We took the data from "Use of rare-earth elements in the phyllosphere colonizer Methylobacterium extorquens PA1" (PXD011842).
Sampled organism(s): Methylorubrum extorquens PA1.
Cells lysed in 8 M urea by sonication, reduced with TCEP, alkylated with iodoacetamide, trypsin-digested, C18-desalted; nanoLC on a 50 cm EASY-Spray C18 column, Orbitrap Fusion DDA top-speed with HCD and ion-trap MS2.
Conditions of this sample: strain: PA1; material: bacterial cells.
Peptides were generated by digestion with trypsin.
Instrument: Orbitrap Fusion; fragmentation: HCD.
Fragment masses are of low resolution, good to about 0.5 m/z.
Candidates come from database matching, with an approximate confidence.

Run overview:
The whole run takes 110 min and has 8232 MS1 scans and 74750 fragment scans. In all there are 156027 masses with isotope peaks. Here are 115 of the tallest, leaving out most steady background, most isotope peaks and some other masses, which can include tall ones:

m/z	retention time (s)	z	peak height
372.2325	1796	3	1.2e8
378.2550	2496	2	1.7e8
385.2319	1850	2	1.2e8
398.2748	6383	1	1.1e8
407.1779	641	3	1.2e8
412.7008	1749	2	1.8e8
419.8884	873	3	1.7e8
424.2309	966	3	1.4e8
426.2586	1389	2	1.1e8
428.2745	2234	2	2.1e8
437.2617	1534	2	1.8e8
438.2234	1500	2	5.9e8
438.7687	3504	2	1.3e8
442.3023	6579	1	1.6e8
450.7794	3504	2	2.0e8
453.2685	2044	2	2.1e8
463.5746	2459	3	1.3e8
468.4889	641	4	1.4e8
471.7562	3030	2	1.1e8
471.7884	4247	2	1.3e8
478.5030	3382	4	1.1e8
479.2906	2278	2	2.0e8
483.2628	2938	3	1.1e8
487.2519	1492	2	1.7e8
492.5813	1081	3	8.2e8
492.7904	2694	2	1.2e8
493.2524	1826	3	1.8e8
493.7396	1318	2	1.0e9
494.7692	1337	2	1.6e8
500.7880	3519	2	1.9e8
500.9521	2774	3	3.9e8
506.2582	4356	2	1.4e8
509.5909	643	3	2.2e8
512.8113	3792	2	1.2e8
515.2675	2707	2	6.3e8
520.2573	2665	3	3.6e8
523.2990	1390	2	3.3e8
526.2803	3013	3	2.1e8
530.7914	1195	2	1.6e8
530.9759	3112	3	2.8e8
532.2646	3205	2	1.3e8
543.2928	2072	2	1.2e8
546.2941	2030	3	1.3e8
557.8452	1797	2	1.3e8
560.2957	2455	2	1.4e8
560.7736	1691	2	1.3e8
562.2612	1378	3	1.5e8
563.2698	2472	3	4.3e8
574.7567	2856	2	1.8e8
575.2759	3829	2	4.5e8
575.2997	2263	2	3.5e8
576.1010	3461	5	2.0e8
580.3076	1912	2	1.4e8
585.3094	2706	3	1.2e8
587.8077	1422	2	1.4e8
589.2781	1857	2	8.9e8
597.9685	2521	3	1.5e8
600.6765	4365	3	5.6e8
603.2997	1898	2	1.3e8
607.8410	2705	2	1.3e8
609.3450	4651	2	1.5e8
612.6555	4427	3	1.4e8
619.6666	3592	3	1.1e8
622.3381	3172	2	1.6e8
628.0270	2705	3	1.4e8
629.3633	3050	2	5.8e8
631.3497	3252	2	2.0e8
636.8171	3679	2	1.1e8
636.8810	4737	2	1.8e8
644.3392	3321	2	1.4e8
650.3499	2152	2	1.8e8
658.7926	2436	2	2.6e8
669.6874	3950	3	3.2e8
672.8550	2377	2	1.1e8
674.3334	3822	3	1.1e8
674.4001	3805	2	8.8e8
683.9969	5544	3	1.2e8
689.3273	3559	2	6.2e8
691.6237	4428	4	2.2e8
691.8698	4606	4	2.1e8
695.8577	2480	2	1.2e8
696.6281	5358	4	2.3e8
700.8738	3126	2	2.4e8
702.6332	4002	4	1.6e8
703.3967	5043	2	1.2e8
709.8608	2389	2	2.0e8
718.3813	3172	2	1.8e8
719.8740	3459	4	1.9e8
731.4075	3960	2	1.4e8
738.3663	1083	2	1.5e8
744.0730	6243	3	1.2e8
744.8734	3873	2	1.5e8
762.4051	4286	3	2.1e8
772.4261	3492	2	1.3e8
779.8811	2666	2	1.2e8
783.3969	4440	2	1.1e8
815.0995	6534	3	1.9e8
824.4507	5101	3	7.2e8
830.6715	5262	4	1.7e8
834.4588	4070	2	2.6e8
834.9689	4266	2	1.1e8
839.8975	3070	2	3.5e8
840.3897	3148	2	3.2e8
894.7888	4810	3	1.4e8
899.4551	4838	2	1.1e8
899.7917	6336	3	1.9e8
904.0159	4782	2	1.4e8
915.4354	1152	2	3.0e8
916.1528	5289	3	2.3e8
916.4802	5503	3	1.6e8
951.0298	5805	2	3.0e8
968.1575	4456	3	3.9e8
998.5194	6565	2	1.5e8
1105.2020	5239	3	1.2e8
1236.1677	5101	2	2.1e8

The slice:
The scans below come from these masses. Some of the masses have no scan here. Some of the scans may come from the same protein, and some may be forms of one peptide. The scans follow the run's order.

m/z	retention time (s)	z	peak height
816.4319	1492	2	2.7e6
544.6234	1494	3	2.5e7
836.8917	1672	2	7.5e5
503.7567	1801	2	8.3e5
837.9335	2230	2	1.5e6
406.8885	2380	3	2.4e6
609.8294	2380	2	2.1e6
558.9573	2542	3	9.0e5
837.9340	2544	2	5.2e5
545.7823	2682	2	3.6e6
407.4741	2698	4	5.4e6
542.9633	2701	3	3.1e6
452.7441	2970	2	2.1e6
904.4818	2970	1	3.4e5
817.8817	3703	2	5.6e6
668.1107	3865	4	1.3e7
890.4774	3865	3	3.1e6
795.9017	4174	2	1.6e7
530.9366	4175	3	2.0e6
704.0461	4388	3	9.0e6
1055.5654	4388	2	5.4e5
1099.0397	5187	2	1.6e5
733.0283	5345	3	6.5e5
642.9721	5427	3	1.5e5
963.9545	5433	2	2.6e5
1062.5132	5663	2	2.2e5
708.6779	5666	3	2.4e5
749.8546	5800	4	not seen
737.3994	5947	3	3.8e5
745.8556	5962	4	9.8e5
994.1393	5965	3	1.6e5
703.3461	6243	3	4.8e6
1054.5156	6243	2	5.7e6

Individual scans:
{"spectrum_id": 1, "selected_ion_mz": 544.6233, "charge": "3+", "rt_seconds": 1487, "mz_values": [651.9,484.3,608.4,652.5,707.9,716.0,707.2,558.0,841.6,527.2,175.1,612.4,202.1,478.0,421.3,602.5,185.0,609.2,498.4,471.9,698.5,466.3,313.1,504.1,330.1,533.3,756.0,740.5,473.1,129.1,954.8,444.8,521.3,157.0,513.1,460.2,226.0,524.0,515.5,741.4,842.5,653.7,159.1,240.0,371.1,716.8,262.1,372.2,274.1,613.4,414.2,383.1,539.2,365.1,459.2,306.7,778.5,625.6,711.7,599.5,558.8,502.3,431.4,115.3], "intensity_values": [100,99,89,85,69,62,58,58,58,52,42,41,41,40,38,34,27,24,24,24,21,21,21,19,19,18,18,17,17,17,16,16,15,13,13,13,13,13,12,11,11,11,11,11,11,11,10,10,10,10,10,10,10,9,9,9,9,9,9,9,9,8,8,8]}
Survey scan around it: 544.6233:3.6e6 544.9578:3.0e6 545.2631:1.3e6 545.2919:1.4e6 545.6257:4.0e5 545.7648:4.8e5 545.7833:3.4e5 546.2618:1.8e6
Candidate: SNQSTC(cam)ITQKPLVR
Estimated confidence: 99%
Source protein: DNA-directed RNA polymerase subunit beta (rpoB, A9W8N8, Methylorubrum extorquens)
Marked peaks: {"175.1": "y1", "185.0": "b2-17", "202.1": "b2", "274.1": "y2", "306.7": "y5^2", "313.1": "b3-17", "330.1": "b3", "421.3": "y7^2", "466.3": "y4-18", "478.0": "y8^2", "484.3": "y4", "558.0": "y9^2", "608.4": "y10^2", "612.4": "y5", "613.4": "y5 isotope", "651.9": "y11^2", "716.0": "y12^2", "740.5": "y6", "841.6": "y7", "842.5": "y7 isotope"}

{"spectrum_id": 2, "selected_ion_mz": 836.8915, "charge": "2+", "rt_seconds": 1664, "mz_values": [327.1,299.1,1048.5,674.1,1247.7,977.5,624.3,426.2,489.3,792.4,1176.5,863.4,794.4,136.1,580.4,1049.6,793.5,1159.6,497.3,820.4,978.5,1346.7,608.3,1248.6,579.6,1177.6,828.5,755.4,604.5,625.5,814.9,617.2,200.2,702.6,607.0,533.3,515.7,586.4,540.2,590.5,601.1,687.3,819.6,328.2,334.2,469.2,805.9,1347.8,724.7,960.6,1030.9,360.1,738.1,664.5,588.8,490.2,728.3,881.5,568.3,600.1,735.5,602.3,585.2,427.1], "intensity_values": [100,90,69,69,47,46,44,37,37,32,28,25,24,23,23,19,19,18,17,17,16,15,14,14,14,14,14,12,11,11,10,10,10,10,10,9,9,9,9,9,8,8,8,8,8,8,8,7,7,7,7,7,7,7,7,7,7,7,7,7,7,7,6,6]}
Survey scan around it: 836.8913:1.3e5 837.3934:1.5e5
Candidate: YYVAQANAGMDEGRK
Estimated confidence: 99%
Source protein: DNA-directed RNA polymerase subunit beta (rpoB, A9W8N8, Methylorubrum extorquens)
Marked peaks: {"299.1": "a2", "327.1": "b2", "360.1": "y3", "426.2": "b3", "427.1": "b3 isotope", "469.2": "a4", "489.3": "y4", "490.2": "y4 isotope", "497.3": "b4", "515.7": "y10-18^2", "588.8": "y11^2", "604.5": "y5", "608.3": "b5-17", "624.3": "y12^2", "674.1": "y13^2", "735.5": "y6", "792.4": "y7", "793.5": "y7 isotope", "863.4": "y8", "881.5": "b8", "960.6": "y9-17", "977.5": "y9", "978.5": "y9 isotope", "1048.5": "y10", "1049.6": "y10 isotope", "1159.6": "y11-17", "1176.5": "y11", "1177.6": "y11 isotope", "1247.7": "y12", "1248.6": "y12 isotope", "1346.7": "y13", "1347.8": "y13 isotope"}

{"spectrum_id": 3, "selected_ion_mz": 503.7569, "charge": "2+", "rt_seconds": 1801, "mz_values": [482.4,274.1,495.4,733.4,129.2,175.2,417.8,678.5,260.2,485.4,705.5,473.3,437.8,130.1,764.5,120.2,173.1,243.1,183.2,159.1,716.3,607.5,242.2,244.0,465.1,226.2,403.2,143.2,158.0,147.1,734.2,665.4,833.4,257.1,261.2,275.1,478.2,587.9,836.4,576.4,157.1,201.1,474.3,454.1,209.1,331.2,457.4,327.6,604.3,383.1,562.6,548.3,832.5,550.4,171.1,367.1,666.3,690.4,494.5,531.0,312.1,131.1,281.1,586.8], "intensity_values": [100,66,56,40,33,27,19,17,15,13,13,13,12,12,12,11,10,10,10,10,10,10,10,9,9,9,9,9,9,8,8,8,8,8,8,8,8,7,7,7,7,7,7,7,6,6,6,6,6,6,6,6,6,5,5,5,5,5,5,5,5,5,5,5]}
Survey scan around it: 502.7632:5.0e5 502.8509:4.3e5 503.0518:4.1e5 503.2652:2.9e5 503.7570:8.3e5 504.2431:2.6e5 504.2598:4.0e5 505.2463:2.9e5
Candidate: (carb)-ERAGFEVR
Estimated confidence: 75%
Source protein: DNA-directed RNA polymerase subunit beta (rpoB, A9W8N8, Methylorubrum extorquens), if the peptide is right
Marked peaks: {"120.2": "imm F", "157.1": "y1-18", "173.1": "b1", "175.2": "y1", "274.1": "y2", "312.1": "b2-17", "383.1": "b3-17", "403.2": "y3", "417.8": "y7^2", "457.4": "b4", "550.4": "y4", "576.4": "a5", "604.3": "b5", "607.5": "y5", "678.5": "y6", "716.3": "b6-17", "733.4": "b6", "734.2": "b6 isotope", "832.5": "b7"}

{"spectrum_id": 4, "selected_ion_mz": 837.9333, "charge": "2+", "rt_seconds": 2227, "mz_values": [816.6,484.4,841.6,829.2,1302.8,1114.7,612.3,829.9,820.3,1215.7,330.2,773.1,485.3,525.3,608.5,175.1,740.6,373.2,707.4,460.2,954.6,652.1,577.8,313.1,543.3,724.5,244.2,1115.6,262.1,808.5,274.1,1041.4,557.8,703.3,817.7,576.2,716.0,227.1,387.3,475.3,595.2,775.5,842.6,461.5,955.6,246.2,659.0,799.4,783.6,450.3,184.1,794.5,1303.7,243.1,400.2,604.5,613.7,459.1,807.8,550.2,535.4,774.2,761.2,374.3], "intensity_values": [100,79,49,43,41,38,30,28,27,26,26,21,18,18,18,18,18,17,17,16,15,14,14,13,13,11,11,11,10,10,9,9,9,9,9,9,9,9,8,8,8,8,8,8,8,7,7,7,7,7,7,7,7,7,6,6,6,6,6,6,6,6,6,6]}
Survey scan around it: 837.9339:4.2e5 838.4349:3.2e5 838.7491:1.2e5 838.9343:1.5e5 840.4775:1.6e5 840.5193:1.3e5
Against scan 1, this peptide measures about 43.00 Da heavier. Recurring here: that scan's y1, y4, y6, y7, y9^2, y10^2, y11^2 and y12^2. Shifted by that mass: that scan's b3 to 373.2.
Candidate: (carb)-SNQSTC(cam)ITQKPLVR
Estimated confidence: 90%
Source protein: DNA-directed RNA polymerase subunit beta (rpoB, A9W8N8, Methylorubrum extorquens)
Marked peaks: {"175.1": "y1", "227.1": "b2-18", "373.2": "b3", "374.3": "b3 isotope", "387.3": "y3", "460.2": "b4", "484.4": "y4", "485.3": "y4 isotope", "543.3": "b5-18", "557.8": "y9^2", "608.5": "y10^2", "652.1": "y11^2", "703.3": "b6-18", "716.0": "y12^2", "740.6": "y6", "773.1": "y13^2", "829.2": "precursor-18^2", "841.6": "y7", "842.6": "y7 isotope", "954.6": "y8", "955.6": "y8 isotope", "1114.7": "y9", "1115.6": "y9 isotope", "1215.7": "y10", "1302.8": "y11", "1303.7": "y11 isotope"}

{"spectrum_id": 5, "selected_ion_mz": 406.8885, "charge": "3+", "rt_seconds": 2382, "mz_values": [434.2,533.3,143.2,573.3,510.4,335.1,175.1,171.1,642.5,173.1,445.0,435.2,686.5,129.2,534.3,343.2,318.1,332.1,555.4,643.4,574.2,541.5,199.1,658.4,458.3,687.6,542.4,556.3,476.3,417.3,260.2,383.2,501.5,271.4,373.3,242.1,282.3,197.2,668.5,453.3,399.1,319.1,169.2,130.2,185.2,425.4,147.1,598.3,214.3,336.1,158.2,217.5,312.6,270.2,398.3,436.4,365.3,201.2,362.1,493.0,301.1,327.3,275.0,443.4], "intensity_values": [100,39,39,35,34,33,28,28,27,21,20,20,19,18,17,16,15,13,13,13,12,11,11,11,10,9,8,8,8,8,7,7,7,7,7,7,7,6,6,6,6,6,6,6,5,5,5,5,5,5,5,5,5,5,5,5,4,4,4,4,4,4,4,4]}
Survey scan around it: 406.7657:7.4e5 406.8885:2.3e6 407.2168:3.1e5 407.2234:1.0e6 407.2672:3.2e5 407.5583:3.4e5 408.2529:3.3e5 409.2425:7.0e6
Candidate: KLTDDLVVC(cam)R
Estimated confidence: 99%
Source protein: DNA-directed RNA polymerase subunit beta (rpoB, A9W8N8, Methylorubrum extorquens)
Marked peaks: {"175.1": "y1", "214.3": "a2", "242.1": "b2", "318.1": "y2-17", "335.1": "y2", "343.2": "b3", "434.2": "y3", "435.2": "y3 isotope", "458.3": "b4", "533.3": "y4", "534.3": "y4 isotope", "573.3": "b5", "574.2": "b5 isotope", "686.5": "b6", "687.6": "b6 isotope"}

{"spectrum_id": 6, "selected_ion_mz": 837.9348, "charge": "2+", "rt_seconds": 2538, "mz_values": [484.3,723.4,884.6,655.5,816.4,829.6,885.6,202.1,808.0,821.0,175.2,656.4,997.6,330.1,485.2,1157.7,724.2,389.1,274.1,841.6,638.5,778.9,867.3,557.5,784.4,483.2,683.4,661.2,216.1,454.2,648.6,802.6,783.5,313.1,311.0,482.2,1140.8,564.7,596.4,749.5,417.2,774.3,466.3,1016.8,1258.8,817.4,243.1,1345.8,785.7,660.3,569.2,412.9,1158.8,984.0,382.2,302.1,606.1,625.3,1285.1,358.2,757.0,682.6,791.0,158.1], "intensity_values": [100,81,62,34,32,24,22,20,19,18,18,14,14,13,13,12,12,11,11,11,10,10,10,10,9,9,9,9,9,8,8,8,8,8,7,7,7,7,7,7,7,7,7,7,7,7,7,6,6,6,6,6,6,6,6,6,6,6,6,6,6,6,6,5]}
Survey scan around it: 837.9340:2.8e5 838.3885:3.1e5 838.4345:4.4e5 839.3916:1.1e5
Against scan 1, the neutral mass is about 43.01 Da heavier. The peaks in common include scan 1's b2, b3, y1, y2 and y4. Shifted by that mass: that scan's y5 to 655.5, y6 to 783.5, y7 to 884.6.
Candidate: SNQSTC(cam)ITQK(carb)PLVR
Estimated confidence: 90%
Source protein: DNA-directed RNA polymerase subunit beta (rpoB, A9W8N8, Methylorubrum extorquens)
Marked peaks: {"158.1": "y1-17", "175.2": "y1", "202.1": "b2", "274.1": "y2", "302.1": "a3", "313.1": "b3-17", "330.1": "b3", "389.1": "a4", "417.2": "b4", "466.3": "y4-18", "484.3": "y4", "485.2": "y4 isotope", "638.5": "y5-17", "655.5": "y5", "656.4": "y5 isotope", "660.3": "b6-18", "661.2": "b6-17", "774.3": "b7-17", "783.5": "y6", "884.6": "y7", "885.6": "y7 isotope", "997.6": "y8", "1157.7": "y9", "1158.8": "y9 isotope", "1258.8": "y10", "1345.8": "y11"}

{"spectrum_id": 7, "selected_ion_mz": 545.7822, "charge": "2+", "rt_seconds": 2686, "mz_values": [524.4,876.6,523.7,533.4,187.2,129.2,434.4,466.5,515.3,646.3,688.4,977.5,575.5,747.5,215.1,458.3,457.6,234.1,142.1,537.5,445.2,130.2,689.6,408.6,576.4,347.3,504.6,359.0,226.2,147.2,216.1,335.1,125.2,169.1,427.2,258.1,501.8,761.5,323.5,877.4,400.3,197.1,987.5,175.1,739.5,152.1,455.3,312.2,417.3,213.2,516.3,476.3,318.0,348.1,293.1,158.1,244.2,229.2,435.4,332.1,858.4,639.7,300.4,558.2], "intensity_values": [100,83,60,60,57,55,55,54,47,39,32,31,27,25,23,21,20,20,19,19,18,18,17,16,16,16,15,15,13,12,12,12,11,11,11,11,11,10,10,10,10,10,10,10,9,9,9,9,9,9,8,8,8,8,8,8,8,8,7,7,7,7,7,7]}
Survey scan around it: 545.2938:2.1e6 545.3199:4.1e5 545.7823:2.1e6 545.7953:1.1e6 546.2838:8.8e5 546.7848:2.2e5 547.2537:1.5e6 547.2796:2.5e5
Against scan 5, this peptide measures about 128.09 Da lighter. The peaks in common include scan 5's y1, y2, y3 and y4. Shifted by that mass: scan 5's b3 to 215.1 (b2 here), b5 to 445.2 (b4 here), b6 to 558.2 (b5 here).
Candidate: LTDDLVVC(cam)R
Estimated confidence: 99%
Source protein: DNA-directed RNA polymerase subunit beta (rpoB, A9W8N8, Methylorubrum extorquens)
Marked peaks: {"158.1": "y1-17", "175.1": "y1", "187.2": "a2", "197.1": "b2-18", "215.1": "b2", "312.2": "b3-18", "318.0": "y2-17", "335.1": "y2", "417.3": "y3-17 or a4", "427.2": "b4-18", "434.4": "y3", "435.4": "y3 isotope", "445.2": "b4", "533.4": "y4", "558.2": "b5", "646.3": "y5", "761.5": "y6", "858.4": "y7-18", "876.6": "y7", "877.4": "y7 isotope", "977.5": "y8"}

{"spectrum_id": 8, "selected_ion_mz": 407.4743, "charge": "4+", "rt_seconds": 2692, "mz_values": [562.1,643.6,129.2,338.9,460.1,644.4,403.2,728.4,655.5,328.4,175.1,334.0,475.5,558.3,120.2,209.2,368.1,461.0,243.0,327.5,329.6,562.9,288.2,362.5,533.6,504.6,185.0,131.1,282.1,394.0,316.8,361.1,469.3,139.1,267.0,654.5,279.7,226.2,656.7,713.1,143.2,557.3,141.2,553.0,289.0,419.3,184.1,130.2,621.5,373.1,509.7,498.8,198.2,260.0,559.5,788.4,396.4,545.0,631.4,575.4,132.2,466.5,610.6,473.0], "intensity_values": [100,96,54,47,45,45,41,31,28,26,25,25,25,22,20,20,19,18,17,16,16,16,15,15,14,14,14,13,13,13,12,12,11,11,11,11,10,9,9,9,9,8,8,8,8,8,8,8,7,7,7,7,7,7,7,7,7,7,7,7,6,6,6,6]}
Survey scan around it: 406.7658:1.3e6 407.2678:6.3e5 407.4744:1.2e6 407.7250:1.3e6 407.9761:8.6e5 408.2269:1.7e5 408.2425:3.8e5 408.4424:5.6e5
Candidate: VNKYGFIETPFRR
Estimated confidence: 99%
Source protein: DNA-directed RNA polymerase subunit beta (rpoB, A9W8N8, Methylorubrum extorquens)
Marked peaks: {"120.2": "imm F", "175.1": "y1", "288.2": "y4^2", "338.9": "y5^2", "460.1": "y7^2", "533.6": "y8^2", "557.3": "y4-18", "558.3": "y4-17", "559.5": "y4-17 isotope", "562.1": "y9^2 or b5", "643.6": "y10^2", "788.4": "y6-17"}

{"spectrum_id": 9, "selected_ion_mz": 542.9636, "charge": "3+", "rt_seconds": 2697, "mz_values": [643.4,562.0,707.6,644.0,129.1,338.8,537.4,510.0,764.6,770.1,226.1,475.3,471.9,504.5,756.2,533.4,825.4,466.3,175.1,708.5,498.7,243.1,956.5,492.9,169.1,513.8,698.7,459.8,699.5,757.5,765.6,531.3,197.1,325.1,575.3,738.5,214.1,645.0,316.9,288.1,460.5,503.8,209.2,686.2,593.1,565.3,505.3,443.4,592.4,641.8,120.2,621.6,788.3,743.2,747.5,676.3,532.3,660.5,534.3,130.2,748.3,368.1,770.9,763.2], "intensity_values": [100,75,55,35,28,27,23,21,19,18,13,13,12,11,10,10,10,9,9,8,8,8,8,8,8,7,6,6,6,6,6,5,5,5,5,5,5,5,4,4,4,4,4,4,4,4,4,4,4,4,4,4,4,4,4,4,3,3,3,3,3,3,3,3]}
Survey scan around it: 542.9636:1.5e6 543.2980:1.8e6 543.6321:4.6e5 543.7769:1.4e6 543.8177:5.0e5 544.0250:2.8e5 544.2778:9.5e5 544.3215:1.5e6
Same neutral mass as scan 8, in a different charge state and at about the same time. Recurring here: that scan's y1, y5^2, y7^2, y8^2 and y10^2.
Candidate: VNKYGFIETPFRR
Estimated confidence: 99%
Source protein: DNA-directed RNA polymerase subunit beta (rpoB, A9W8N8, Methylorubrum extorquens)
Marked peaks: {"120.2": "imm F", "175.1": "y1", "197.1": "b2-17", "214.1": "b2", "338.8": "y5^2", "459.8": "y7^2", "471.9": "y11^3", "510.0": "y12^3", "533.4": "y8^2", "537.4": "precursor-18^3", "562.0": "y9^2", "643.4": "y10^2", "676.3": "y5", "707.6": "y11^2", "764.6": "y12^2"}

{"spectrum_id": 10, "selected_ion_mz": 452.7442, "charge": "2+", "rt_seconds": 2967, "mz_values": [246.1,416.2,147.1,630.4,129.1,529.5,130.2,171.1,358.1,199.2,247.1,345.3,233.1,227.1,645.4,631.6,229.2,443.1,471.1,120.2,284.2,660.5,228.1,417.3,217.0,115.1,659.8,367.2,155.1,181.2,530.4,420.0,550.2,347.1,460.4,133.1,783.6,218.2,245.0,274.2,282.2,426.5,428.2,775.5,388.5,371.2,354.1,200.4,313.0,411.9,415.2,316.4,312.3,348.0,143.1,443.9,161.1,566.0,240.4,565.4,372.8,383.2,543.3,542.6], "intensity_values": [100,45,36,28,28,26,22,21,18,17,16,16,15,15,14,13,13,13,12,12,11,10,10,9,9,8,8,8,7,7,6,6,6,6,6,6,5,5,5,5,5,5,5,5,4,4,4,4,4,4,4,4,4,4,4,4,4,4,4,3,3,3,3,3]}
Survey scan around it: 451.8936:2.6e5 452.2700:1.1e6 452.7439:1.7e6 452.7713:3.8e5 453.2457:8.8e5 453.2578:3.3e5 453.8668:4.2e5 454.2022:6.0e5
Candidate: EDMLAVVK
Estimated confidence: 99%
Source protein: DNA-directed RNA polymerase subunit beta (rpoB, A9W8N8, Methylorubrum extorquens)
Marked peaks: {"129.1": "y1-18", "147.1": "y1", "217.0": "a2", "227.1": "b2-18", "229.2": "y2-17", "245.0": "b2", "246.1": "y2", "345.3": "y3", "358.1": "b3-18", "416.2": "y4", "417.3": "y4 isotope", "471.1": "b4-18", "529.5": "y5", "530.4": "y5 isotope", "660.5": "y6", "775.5": "y7"}

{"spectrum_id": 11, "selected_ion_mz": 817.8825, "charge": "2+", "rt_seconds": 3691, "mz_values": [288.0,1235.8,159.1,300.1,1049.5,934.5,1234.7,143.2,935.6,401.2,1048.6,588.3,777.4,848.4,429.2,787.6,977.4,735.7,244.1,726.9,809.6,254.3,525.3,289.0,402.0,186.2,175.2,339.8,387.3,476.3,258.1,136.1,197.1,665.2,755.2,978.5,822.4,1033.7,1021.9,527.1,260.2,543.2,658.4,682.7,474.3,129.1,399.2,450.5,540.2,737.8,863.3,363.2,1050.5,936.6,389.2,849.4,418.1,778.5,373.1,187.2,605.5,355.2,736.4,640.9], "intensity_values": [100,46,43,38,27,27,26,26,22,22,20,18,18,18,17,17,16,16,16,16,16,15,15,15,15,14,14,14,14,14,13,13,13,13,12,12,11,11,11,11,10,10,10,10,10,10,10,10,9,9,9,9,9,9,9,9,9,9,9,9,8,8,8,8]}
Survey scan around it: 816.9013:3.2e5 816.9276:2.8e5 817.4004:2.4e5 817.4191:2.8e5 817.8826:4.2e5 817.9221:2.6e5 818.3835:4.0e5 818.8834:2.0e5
Candidate: TGEIWAEAGDEISEK
Estimated confidence: 99%
Source protein: DNA-directed RNA polymerase subunit beta (rpoB, A9W8N8, Methylorubrum extorquens)
Marked peaks: {"129.1": "y1-18", "260.2": "a3", "288.0": "b3", "363.2": "y3", "373.1": "a4", "389.2": "y7^2", "401.2": "b4", "476.3": "y4", "588.3": "y5-17", "658.4": "b6", "777.4": "y7", "778.5": "y7 isotope", "848.4": "y8", "849.4": "y8 isotope", "977.4": "y9", "978.5": "y9 isotope", "1048.6": "y10", "1234.7": "y11"}

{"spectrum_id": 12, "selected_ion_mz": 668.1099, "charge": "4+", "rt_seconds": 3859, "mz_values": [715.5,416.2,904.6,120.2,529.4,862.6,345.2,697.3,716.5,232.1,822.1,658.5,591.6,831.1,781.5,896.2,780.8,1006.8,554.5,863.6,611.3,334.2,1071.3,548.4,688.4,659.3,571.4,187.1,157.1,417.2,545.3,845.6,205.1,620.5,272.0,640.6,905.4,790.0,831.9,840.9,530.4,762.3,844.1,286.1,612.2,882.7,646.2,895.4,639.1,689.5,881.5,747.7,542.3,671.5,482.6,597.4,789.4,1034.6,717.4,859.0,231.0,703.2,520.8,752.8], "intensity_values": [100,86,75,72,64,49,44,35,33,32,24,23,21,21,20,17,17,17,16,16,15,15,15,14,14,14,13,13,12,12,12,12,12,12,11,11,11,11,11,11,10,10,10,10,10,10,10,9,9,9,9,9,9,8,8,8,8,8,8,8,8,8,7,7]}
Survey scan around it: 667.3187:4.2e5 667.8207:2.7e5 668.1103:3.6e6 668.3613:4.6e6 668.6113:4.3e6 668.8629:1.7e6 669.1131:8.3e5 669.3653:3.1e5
Candidate: VGEPVKKGEIIADGPSTEFGELALGR
Estimated confidence: 99%
Source protein: DNA-directed RNA polymerase subunit beta (rpoB, A9W8N8, Methylorubrum extorquens)
Marked peaks: {"120.2": "imm F", "157.1": "b2 or y1-18", "232.1": "y2", "286.1": "b3", "345.2": "y3", "416.2": "y4", "417.2": "y4 isotope", "529.4": "y5", "530.4": "y5 isotope", "611.3": "b12^2", "639.1": "y12^2", "658.5": "y6", "688.4": "b14-18^2", "697.3": "b14^2", "715.5": "y7", "716.5": "y7 isotope", "789.4": "b16^2", "831.1": "b17-18^2", "862.6": "y8", "863.6": "y8 isotope", "904.6": "b18^2", "1006.8": "b20^2", "1071.3": "b21^2"}

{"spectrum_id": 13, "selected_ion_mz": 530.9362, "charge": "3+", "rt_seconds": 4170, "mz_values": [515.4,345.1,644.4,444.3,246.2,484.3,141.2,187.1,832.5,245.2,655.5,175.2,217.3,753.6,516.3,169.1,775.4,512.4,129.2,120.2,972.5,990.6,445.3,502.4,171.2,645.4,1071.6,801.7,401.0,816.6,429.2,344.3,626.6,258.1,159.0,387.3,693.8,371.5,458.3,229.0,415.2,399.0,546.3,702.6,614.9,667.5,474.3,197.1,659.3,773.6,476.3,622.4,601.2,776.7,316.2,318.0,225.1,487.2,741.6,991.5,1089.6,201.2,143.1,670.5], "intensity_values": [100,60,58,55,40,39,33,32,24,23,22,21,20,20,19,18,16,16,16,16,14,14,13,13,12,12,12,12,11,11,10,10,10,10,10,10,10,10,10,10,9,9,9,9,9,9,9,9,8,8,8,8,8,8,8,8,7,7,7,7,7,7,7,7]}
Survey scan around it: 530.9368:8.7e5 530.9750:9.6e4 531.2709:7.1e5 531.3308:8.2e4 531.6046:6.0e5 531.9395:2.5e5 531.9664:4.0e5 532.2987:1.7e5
Candidate: ADAPFVGTGMEAVVAR
Estimated confidence: 99%
Source protein: DNA-directed RNA polymerase subunit beta (rpoB, A9W8N8, Methylorubrum extorquens)
Marked peaks: {"120.2": "imm F", "159.0": "a2", "169.1": "b2-18", "175.2": "y1", "187.1": "b2", "246.2": "y2", "258.1": "b3", "345.1": "y3", "444.3": "y4", "445.3": "y4 isotope", "458.3": "y9-18^2", "474.3": "b10^2", "484.3": "b5-18", "502.4": "b5", "515.4": "y5", "516.3": "y5 isotope", "601.2": "b6", "614.9": "b13-18^2", "644.4": "y6", "645.4": "y6 isotope", "667.5": "y13^2", "775.4": "y7", "832.5": "y8", "972.5": "y10-18", "990.6": "y10", "991.5": "y10 isotope", "1071.6": "y11-18", "1089.6": "y11"}

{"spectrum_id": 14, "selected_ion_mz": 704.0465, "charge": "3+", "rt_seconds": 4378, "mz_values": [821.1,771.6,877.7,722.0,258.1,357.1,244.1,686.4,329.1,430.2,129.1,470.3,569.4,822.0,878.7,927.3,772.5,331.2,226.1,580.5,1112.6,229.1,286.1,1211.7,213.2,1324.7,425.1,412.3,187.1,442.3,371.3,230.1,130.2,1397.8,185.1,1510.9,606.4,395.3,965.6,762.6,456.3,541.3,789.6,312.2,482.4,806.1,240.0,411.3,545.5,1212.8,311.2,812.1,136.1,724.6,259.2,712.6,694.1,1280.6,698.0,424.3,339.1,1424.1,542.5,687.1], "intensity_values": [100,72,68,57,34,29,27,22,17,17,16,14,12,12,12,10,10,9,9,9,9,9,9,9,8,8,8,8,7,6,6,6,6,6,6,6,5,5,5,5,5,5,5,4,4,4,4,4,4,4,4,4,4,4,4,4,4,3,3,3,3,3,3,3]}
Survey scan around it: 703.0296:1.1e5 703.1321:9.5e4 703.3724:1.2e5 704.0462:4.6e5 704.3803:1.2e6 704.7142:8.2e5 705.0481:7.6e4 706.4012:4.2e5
Candidate: AGEVIVVAPDRVDLMDVSPK
Estimated confidence: 99%
Source protein: DNA-directed RNA polymerase subunit beta (rpoB, A9W8N8, Methylorubrum extorquens)
Marked peaks: {"129.1": "b2 or y1-18", "226.1": "y2-18", "244.1": "y2", "258.1": "b3", "329.1": "a4", "331.2": "y3", "357.1": "b4", "395.3": "y7^2", "412.3": "y4-18", "430.2": "y4", "442.3": "a5", "470.3": "b5", "541.3": "a6", "569.4": "b6", "580.5": "y10^2", "686.4": "y12^2", "722.0": "y13^2", "762.6": "y14-18^2", "771.6": "y14^2", "789.6": "y7", "812.1": "y15-18^2", "821.1": "y15^2", "877.7": "y16^2", "927.3": "y17^2"}

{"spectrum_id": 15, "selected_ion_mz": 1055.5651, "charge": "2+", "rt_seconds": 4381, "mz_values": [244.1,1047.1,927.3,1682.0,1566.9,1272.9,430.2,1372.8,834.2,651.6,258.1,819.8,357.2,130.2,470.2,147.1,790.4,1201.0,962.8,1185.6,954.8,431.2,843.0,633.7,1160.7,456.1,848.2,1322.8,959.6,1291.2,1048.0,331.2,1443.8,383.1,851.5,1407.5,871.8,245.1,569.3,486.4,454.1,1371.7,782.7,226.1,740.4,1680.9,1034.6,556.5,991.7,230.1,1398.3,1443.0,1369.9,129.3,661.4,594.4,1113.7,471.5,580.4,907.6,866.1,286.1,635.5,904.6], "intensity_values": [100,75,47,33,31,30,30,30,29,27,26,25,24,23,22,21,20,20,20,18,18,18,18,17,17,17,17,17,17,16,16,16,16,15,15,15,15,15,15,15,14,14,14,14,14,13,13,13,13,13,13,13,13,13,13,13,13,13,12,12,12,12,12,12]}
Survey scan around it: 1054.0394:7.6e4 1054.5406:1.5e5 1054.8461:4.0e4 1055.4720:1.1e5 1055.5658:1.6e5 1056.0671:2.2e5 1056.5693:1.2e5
The same neutral mass as scan 14, in a different charge state and at about the same time. The peaks in common include that scan's b4, b5, b6, y2, y3, y4, y10^2 and y17^2.
Candidate: AGEVIVVAPDRVDLMDVSPK
Estimated confidence: 99%
Source protein: DNA-directed RNA polymerase subunit beta (rpoB, A9W8N8, Methylorubrum extorquens)
Marked peaks: {"129.3": "b2 or y1-18", "147.1": "y1", "226.1": "y2-18", "230.1": "a3", "244.1": "y2", "258.1": "b3", "331.2": "y3", "357.2": "b4", "430.2": "y4", "470.2": "b5", "569.3": "b6", "580.4": "y10^2", "661.4": "b13^2", "904.6": "y8", "927.3": "y17^2", "991.7": "y18^2", "1371.7": "y12", "1680.9": "b16"}

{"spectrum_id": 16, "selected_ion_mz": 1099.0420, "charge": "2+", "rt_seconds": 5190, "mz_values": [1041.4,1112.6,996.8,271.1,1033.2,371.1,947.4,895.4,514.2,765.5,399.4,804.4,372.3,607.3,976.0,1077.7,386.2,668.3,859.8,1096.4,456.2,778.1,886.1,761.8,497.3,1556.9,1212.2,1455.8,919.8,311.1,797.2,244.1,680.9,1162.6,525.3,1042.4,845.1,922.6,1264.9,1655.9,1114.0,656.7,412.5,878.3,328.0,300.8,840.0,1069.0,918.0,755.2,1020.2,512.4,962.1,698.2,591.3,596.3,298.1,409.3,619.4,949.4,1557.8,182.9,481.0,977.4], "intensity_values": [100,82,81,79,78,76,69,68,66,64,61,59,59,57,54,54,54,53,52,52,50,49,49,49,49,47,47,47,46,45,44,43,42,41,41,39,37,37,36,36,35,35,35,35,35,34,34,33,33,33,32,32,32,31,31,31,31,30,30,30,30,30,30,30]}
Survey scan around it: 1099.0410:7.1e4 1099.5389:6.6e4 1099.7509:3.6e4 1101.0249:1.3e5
Candidate: VK(carb)DGVVTDEVAYLSAMEEAK
Estimated confidence: 85%
Source protein: DNA-directed RNA polymerase subunit beta (rpoB, A9W8N8, Methylorubrum extorquens)
Marked peaks: {"271.1": "b2", "386.2": "b3", "607.3": "y5", "765.5": "y7", "878.3": "y8 or y16^2", "1041.4": "y9", "1042.4": "y9 isotope", "1112.6": "y10", "1455.8": "y13", "1556.9": "y14", "1557.8": "y14 isotope", "1655.9": "y15"}

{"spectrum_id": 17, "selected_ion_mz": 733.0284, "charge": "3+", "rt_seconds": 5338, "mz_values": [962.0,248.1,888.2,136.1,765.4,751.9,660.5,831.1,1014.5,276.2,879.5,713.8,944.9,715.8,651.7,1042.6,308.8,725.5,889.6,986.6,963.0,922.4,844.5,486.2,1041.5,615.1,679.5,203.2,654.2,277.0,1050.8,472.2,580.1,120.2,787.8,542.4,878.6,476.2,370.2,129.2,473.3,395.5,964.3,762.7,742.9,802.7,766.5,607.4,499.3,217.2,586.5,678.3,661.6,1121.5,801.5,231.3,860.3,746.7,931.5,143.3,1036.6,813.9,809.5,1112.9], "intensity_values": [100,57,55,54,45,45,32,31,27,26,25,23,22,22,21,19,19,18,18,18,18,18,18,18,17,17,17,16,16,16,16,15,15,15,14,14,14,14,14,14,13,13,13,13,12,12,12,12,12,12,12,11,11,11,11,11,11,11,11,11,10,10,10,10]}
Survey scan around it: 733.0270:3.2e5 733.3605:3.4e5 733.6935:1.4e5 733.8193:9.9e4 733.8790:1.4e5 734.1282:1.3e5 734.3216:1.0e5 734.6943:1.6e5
The same neutral mass as scan 16, at another charge, but 2 min later. A modification may sit on another residue here, which would move the fragments between the two sites. Recurring here: that scan's y5, y7 and y9.
Candidate: (carb)-VKDGVVTDEVAYLSAMEEAK
Estimated confidence: 50%
Next best: VK(carb)DGVVTDEVAYLSAMEEAK (prob. 20%)
Same sequence; the site is what is uncertain.
Source protein: DNA-directed RNA polymerase subunit beta (rpoB, A9W8N8, Methylorubrum extorquens), if the peptide is right
Marked peaks under the best match: {"136.1": "imm Y", "143.3": "b1", "476.2": "y4", "542.4": "b5", "607.4": "y5", "660.5": "b12^2", "678.3": "y6", "725.5": "b7-17", "751.9": "b14-18^2 or b14-17^2", "765.4": "y7", "766.5": "y7 isotope", "964.3": "y18^2", "986.6": "b9", "1041.5": "y9"}

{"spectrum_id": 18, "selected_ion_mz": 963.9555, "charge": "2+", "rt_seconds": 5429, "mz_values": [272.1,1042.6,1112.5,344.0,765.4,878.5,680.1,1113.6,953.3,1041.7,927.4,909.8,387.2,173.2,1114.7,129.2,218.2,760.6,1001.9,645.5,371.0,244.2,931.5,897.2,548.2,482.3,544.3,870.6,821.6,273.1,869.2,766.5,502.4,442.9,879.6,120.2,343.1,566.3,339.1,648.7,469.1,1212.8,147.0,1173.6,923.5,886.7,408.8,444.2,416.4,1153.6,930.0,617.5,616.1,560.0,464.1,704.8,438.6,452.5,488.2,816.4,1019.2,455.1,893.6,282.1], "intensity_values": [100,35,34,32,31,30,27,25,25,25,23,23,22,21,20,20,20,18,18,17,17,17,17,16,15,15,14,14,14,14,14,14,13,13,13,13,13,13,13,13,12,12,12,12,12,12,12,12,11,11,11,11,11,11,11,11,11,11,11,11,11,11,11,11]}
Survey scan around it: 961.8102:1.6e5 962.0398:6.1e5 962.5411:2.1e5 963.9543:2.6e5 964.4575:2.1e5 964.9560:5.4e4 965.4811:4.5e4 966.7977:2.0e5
Candidate: DGVVTDEVAYLSAMEEAK
Estimated confidence: 99%
Source protein: DNA-directed RNA polymerase subunit beta (rpoB, A9W8N8, Methylorubrum extorquens)
Marked peaks: {"129.2": "y1-18", "147.0": "y1", "173.2": "b2", "218.2": "y2", "244.2": "a3", "272.1": "b3", "343.1": "a4", "371.0": "b4", "765.4": "y7", "766.5": "y7 isotope", "878.5": "y8", "879.6": "y8 isotope", "1112.5": "y10", "1113.6": "y10 isotope"}

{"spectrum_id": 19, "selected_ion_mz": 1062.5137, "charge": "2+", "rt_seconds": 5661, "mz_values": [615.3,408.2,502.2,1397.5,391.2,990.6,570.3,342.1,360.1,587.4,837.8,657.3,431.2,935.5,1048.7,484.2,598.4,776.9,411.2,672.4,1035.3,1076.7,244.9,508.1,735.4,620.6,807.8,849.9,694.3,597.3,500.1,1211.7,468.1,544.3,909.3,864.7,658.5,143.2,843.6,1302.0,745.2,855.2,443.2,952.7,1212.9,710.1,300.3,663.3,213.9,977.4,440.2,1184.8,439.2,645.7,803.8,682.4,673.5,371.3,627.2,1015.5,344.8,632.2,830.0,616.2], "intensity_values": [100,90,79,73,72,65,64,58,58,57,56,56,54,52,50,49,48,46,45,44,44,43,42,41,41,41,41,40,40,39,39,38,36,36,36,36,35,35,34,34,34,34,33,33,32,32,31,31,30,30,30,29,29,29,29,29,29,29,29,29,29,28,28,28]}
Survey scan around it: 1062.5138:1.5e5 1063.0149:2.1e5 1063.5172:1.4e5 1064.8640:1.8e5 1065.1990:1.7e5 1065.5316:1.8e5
Candidate: AADEDLIGQYIAEDLVNM(ox)K
Estimated confidence: 99%
Source protein: DNA-directed RNA polymerase subunit beta (rpoB, A9W8N8, Methylorubrum extorquens)
Marked peaks: {"143.2": "b2", "408.2": "y3", "484.2": "b5-18", "502.2": "b5", "597.3": "b6-18", "615.3": "b6", "616.2": "b6 isotope", "620.6": "y5", "735.4": "y6", "864.7": "y7", "935.5": "y8", "1048.7": "y9", "1076.7": "b10", "1211.7": "y10"}

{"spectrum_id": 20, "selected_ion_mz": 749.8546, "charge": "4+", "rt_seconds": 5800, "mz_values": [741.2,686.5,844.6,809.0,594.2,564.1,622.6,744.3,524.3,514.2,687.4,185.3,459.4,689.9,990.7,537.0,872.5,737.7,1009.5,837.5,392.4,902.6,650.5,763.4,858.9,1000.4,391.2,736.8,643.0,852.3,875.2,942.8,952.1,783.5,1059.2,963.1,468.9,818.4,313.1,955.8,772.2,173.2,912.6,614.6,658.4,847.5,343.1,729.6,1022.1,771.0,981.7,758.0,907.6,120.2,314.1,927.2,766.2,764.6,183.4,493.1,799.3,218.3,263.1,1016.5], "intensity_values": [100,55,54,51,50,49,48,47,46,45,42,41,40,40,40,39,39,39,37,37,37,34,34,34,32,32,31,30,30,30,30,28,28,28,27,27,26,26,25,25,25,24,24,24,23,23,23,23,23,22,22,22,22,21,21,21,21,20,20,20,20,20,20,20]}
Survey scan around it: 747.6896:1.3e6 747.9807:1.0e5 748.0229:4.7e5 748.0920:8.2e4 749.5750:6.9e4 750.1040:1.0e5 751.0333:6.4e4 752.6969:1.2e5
Candidate: VM(ox)RPGEPPTLDTAEAMFHSLFFDSER
Estimated confidence: 85%
Source protein: DNA-directed RNA polymerase subunit beta (rpoB, A9W8N8, Methylorubrum extorquens)
Marked peaks: {"120.2": "imm F", "391.2": "y3", "392.4": "b7^2", "643.0": "y10^2", "658.4": "a6", "686.5": "b6", "783.5": "b7", "952.1": "y16^2", "981.7": "b9", "1000.4": "y8", "1059.2": "y18^2"}

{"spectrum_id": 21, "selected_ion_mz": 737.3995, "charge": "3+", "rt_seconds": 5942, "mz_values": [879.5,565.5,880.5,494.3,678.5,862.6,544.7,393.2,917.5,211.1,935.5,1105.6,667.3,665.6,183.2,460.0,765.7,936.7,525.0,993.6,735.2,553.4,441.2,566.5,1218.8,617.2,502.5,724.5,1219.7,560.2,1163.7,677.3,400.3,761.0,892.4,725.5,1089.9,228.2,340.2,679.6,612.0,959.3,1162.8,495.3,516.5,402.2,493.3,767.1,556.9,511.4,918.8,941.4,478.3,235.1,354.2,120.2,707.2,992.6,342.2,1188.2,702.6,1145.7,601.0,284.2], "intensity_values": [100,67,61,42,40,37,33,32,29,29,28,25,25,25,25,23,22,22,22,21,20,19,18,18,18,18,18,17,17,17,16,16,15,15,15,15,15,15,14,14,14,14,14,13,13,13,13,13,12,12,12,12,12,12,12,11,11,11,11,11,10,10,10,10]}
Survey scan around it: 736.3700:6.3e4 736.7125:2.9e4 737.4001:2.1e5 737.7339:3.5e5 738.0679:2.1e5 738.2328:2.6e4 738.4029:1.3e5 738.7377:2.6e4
Candidate: PIETPEGPNIGLINSLATFAR
Estimated confidence: 99%
Source protein: DNA-directed RNA polymerase subunit beta (rpoB, A9W8N8, Methylorubrum extorquens)
Marked peaks: {"120.2": "imm F", "183.2": "a2", "211.1": "b2", "228.2": "y2-18", "340.2": "b3", "393.2": "y3", "441.2": "b4", "494.3": "y4", "495.3": "y4 isotope", "525.0": "b10^2", "544.7": "b11-18^2 or y10-18^2", "553.4": "y10^2 or b11^2", "565.5": "y5", "566.5": "y5 isotope", "601.0": "b12-18^2", "667.3": "b6", "678.5": "y6", "679.6": "y6 isotope", "724.5": "b7", "765.7": "y7", "767.1": "b15^2", "879.5": "y8", "880.5": "y8 isotope", "917.5": "b9-18", "935.5": "b9", "992.6": "y9", "1105.6": "b11 or y10", "1162.8": "y11", "1218.8": "b12", "1219.7": "b12 isotope"}

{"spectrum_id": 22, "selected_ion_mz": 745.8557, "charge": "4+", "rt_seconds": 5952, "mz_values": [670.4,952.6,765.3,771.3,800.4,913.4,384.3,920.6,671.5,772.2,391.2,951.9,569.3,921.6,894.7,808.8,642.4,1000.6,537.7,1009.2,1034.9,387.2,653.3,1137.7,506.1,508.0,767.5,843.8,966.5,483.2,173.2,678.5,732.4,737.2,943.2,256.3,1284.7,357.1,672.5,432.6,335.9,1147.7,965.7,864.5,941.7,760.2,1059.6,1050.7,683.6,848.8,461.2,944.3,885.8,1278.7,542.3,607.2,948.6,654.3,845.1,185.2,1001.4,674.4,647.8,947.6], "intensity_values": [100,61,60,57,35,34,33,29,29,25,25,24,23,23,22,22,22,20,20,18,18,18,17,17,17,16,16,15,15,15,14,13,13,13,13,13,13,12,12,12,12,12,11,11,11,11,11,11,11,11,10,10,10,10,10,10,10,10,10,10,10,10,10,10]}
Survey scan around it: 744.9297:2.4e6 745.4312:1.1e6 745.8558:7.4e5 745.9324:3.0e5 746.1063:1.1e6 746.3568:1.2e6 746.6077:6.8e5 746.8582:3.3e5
Relative to scan 20, this peptide measures about 16.00 Da lighter. Recurring here: that scan's y3, y8 and y16^2. Shifted by that mass, divided by the ion's charge: that scan's b6 to 670.4, b7 to 767.5, b7^2 to 384.3.
Candidate: VMRPGEPPTLDTAEAMFHSLFFDSER
Estimated confidence: 99%
Source protein: DNA-directed RNA polymerase subunit beta (rpoB, A9W8N8, Methylorubrum extorquens)
Marked peaks: {"335.9": "b6^2", "384.3": "b7^2", "387.2": "b3", "391.2": "y3", "483.2": "b9^2", "506.1": "y4", "642.4": "a6", "647.8": "b12^2", "653.3": "y5", "670.4": "b6", "671.5": "b6 isotope", "674.4": "b13-18^2", "683.6": "b13^2", "767.5": "b7", "771.3": "y20^3", "800.4": "y6", "843.8": "y14^2", "848.8": "b16^2", "864.5": "b8", "894.7": "y15^2", "913.4": "y7", "951.9": "y16^2", "1000.6": "y8", "1001.4": "y8 isotope", "1137.7": "y9", "1284.7": "y10"}

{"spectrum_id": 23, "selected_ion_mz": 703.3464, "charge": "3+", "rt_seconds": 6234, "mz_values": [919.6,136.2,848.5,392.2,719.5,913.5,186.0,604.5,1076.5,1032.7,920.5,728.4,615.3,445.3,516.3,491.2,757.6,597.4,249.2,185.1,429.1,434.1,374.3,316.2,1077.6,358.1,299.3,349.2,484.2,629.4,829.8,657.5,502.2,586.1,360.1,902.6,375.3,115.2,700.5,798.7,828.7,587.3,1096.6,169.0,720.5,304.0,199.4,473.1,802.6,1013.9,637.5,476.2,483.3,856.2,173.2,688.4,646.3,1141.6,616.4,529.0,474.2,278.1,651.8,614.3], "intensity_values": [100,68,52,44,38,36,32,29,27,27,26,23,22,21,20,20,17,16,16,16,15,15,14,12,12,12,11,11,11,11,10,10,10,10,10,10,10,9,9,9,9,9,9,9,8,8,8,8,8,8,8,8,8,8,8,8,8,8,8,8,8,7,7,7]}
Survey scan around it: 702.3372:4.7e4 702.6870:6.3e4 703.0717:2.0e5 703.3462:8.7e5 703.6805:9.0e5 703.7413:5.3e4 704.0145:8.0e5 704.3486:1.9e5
Relative to scan 19, this peptide measures about 16.00 Da lighter. Recurring here: that scan's b5, b6 and b10. Moved by the same mass: scan 19's y3 to 392.2, y5 to 604.5, y6 to 719.5, y7 to 848.5, y8 to 919.6.
Candidate: AADEDLIGQYIAEDLVNMK
Estimated confidence: 99%
Source protein: DNA-directed RNA polymerase subunit beta (rpoB, A9W8N8, Methylorubrum extorquens)
Marked peaks: {"115.2": "a2", "136.2": "imm Y", "278.1": "y2", "374.3": "y3-18", "392.2": "y3", "484.2": "b5-18", "491.2": "y4", "502.2": "b5", "587.3": "y5-17 or a6", "597.4": "b6-18", "604.5": "y5", "615.3": "b6", "616.4": "b6 isotope", "719.5": "y6", "720.5": "y6 isotope", "728.4": "b7", "848.5": "y7", "902.6": "y8-17", "913.5": "b9", "919.6": "y8", "920.5": "y8 isotope", "1032.7": "y9", "1076.5": "b10", "1077.6": "b10 isotope"}

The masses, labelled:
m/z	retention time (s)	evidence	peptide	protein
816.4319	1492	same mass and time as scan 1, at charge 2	SNQSTC(cam)ITQKPLVR	rpoB
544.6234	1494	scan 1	SNQSTC(cam)ITQKPLVR	rpoB
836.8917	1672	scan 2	YYVAQANAGMDEGRK	rpoB
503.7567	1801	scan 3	(carb)-ERAGFEVR (uncertain)	rpoB, if the peptide is right
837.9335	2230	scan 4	(carb)-SNQSTC(cam)ITQKPLVR	rpoB
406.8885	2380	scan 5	KLTDDLVVC(cam)R	rpoB
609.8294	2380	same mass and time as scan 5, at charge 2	KLTDDLVVC(cam)R	rpoB
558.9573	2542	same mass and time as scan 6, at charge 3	SNQSTC(cam)ITQK(carb)PLVR	rpoB
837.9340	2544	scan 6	SNQSTC(cam)ITQK(carb)PLVR	rpoB
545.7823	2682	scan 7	LTDDLVVC(cam)R	rpoB
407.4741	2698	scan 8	VNKYGFIETPFRR	rpoB
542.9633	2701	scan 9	VNKYGFIETPFRR	rpoB
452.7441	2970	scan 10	EDMLAVVK	rpoB
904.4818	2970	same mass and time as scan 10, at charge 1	EDMLAVVK	rpoB
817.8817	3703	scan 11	TGEIWAEAGDEISEK	rpoB
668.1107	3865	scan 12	VGEPVKKGEIIADGPSTEFGELALGR	rpoB
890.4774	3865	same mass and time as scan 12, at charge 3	VGEPVKKGEIIADGPSTEFGELALGR	rpoB
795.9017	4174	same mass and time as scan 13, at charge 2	ADAPFVGTGMEAVVAR	rpoB
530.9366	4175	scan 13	ADAPFVGTGMEAVVAR	rpoB
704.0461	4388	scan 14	AGEVIVVAPDRVDLMDVSPK	rpoB
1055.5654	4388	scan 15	AGEVIVVAPDRVDLMDVSPK	rpoB
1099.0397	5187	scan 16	VK(carb)DGVVTDEVAYLSAMEEAK	rpoB
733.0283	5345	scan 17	(carb)-VKDGVVTDEVAYLSAMEEAK (uncertain)	rpoB, if the peptide is right
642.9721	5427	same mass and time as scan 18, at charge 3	DGVVTDEVAYLSAMEEAK	rpoB
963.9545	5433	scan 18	DGVVTDEVAYLSAMEEAK	rpoB
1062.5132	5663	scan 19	AADEDLIGQYIAEDLVNM(ox)K	rpoB
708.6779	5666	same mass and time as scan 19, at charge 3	AADEDLIGQYIAEDLVNM(ox)K	rpoB
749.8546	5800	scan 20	VM(ox)RPGEPPTLDTAEAMFHSLFFDSER	rpoB
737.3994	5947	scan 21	PIETPEGPNIGLINSLATFAR	rpoB
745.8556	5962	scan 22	VMRPGEPPTLDTAEAMFHSLFFDSER	rpoB
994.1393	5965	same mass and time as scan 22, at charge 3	VMRPGEPPTLDTAEAMFHSLFFDSER	rpoB
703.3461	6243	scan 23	AADEDLIGQYIAEDLVNMK	rpoB
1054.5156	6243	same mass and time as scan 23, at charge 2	AADEDLIGQYIAEDLVNMK	rpoB

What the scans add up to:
- Scans 1, 2, 4, 5, 6, 7, 8, 9, 10, 11, 12, 13, 14, 15, 16, 18, 19, 20, 21, 22 and 23: 15 peptides of DNA-directed RNA polymerase subunit beta (rpoB, A9W8N8, Methylorubrum extorquens). These scans cover residues 295-328, 377-402, 431-438, 568-645, 647-666, 703-718 and 766-805 of its 1376 residues. Scans 3 and 17 may belong here too.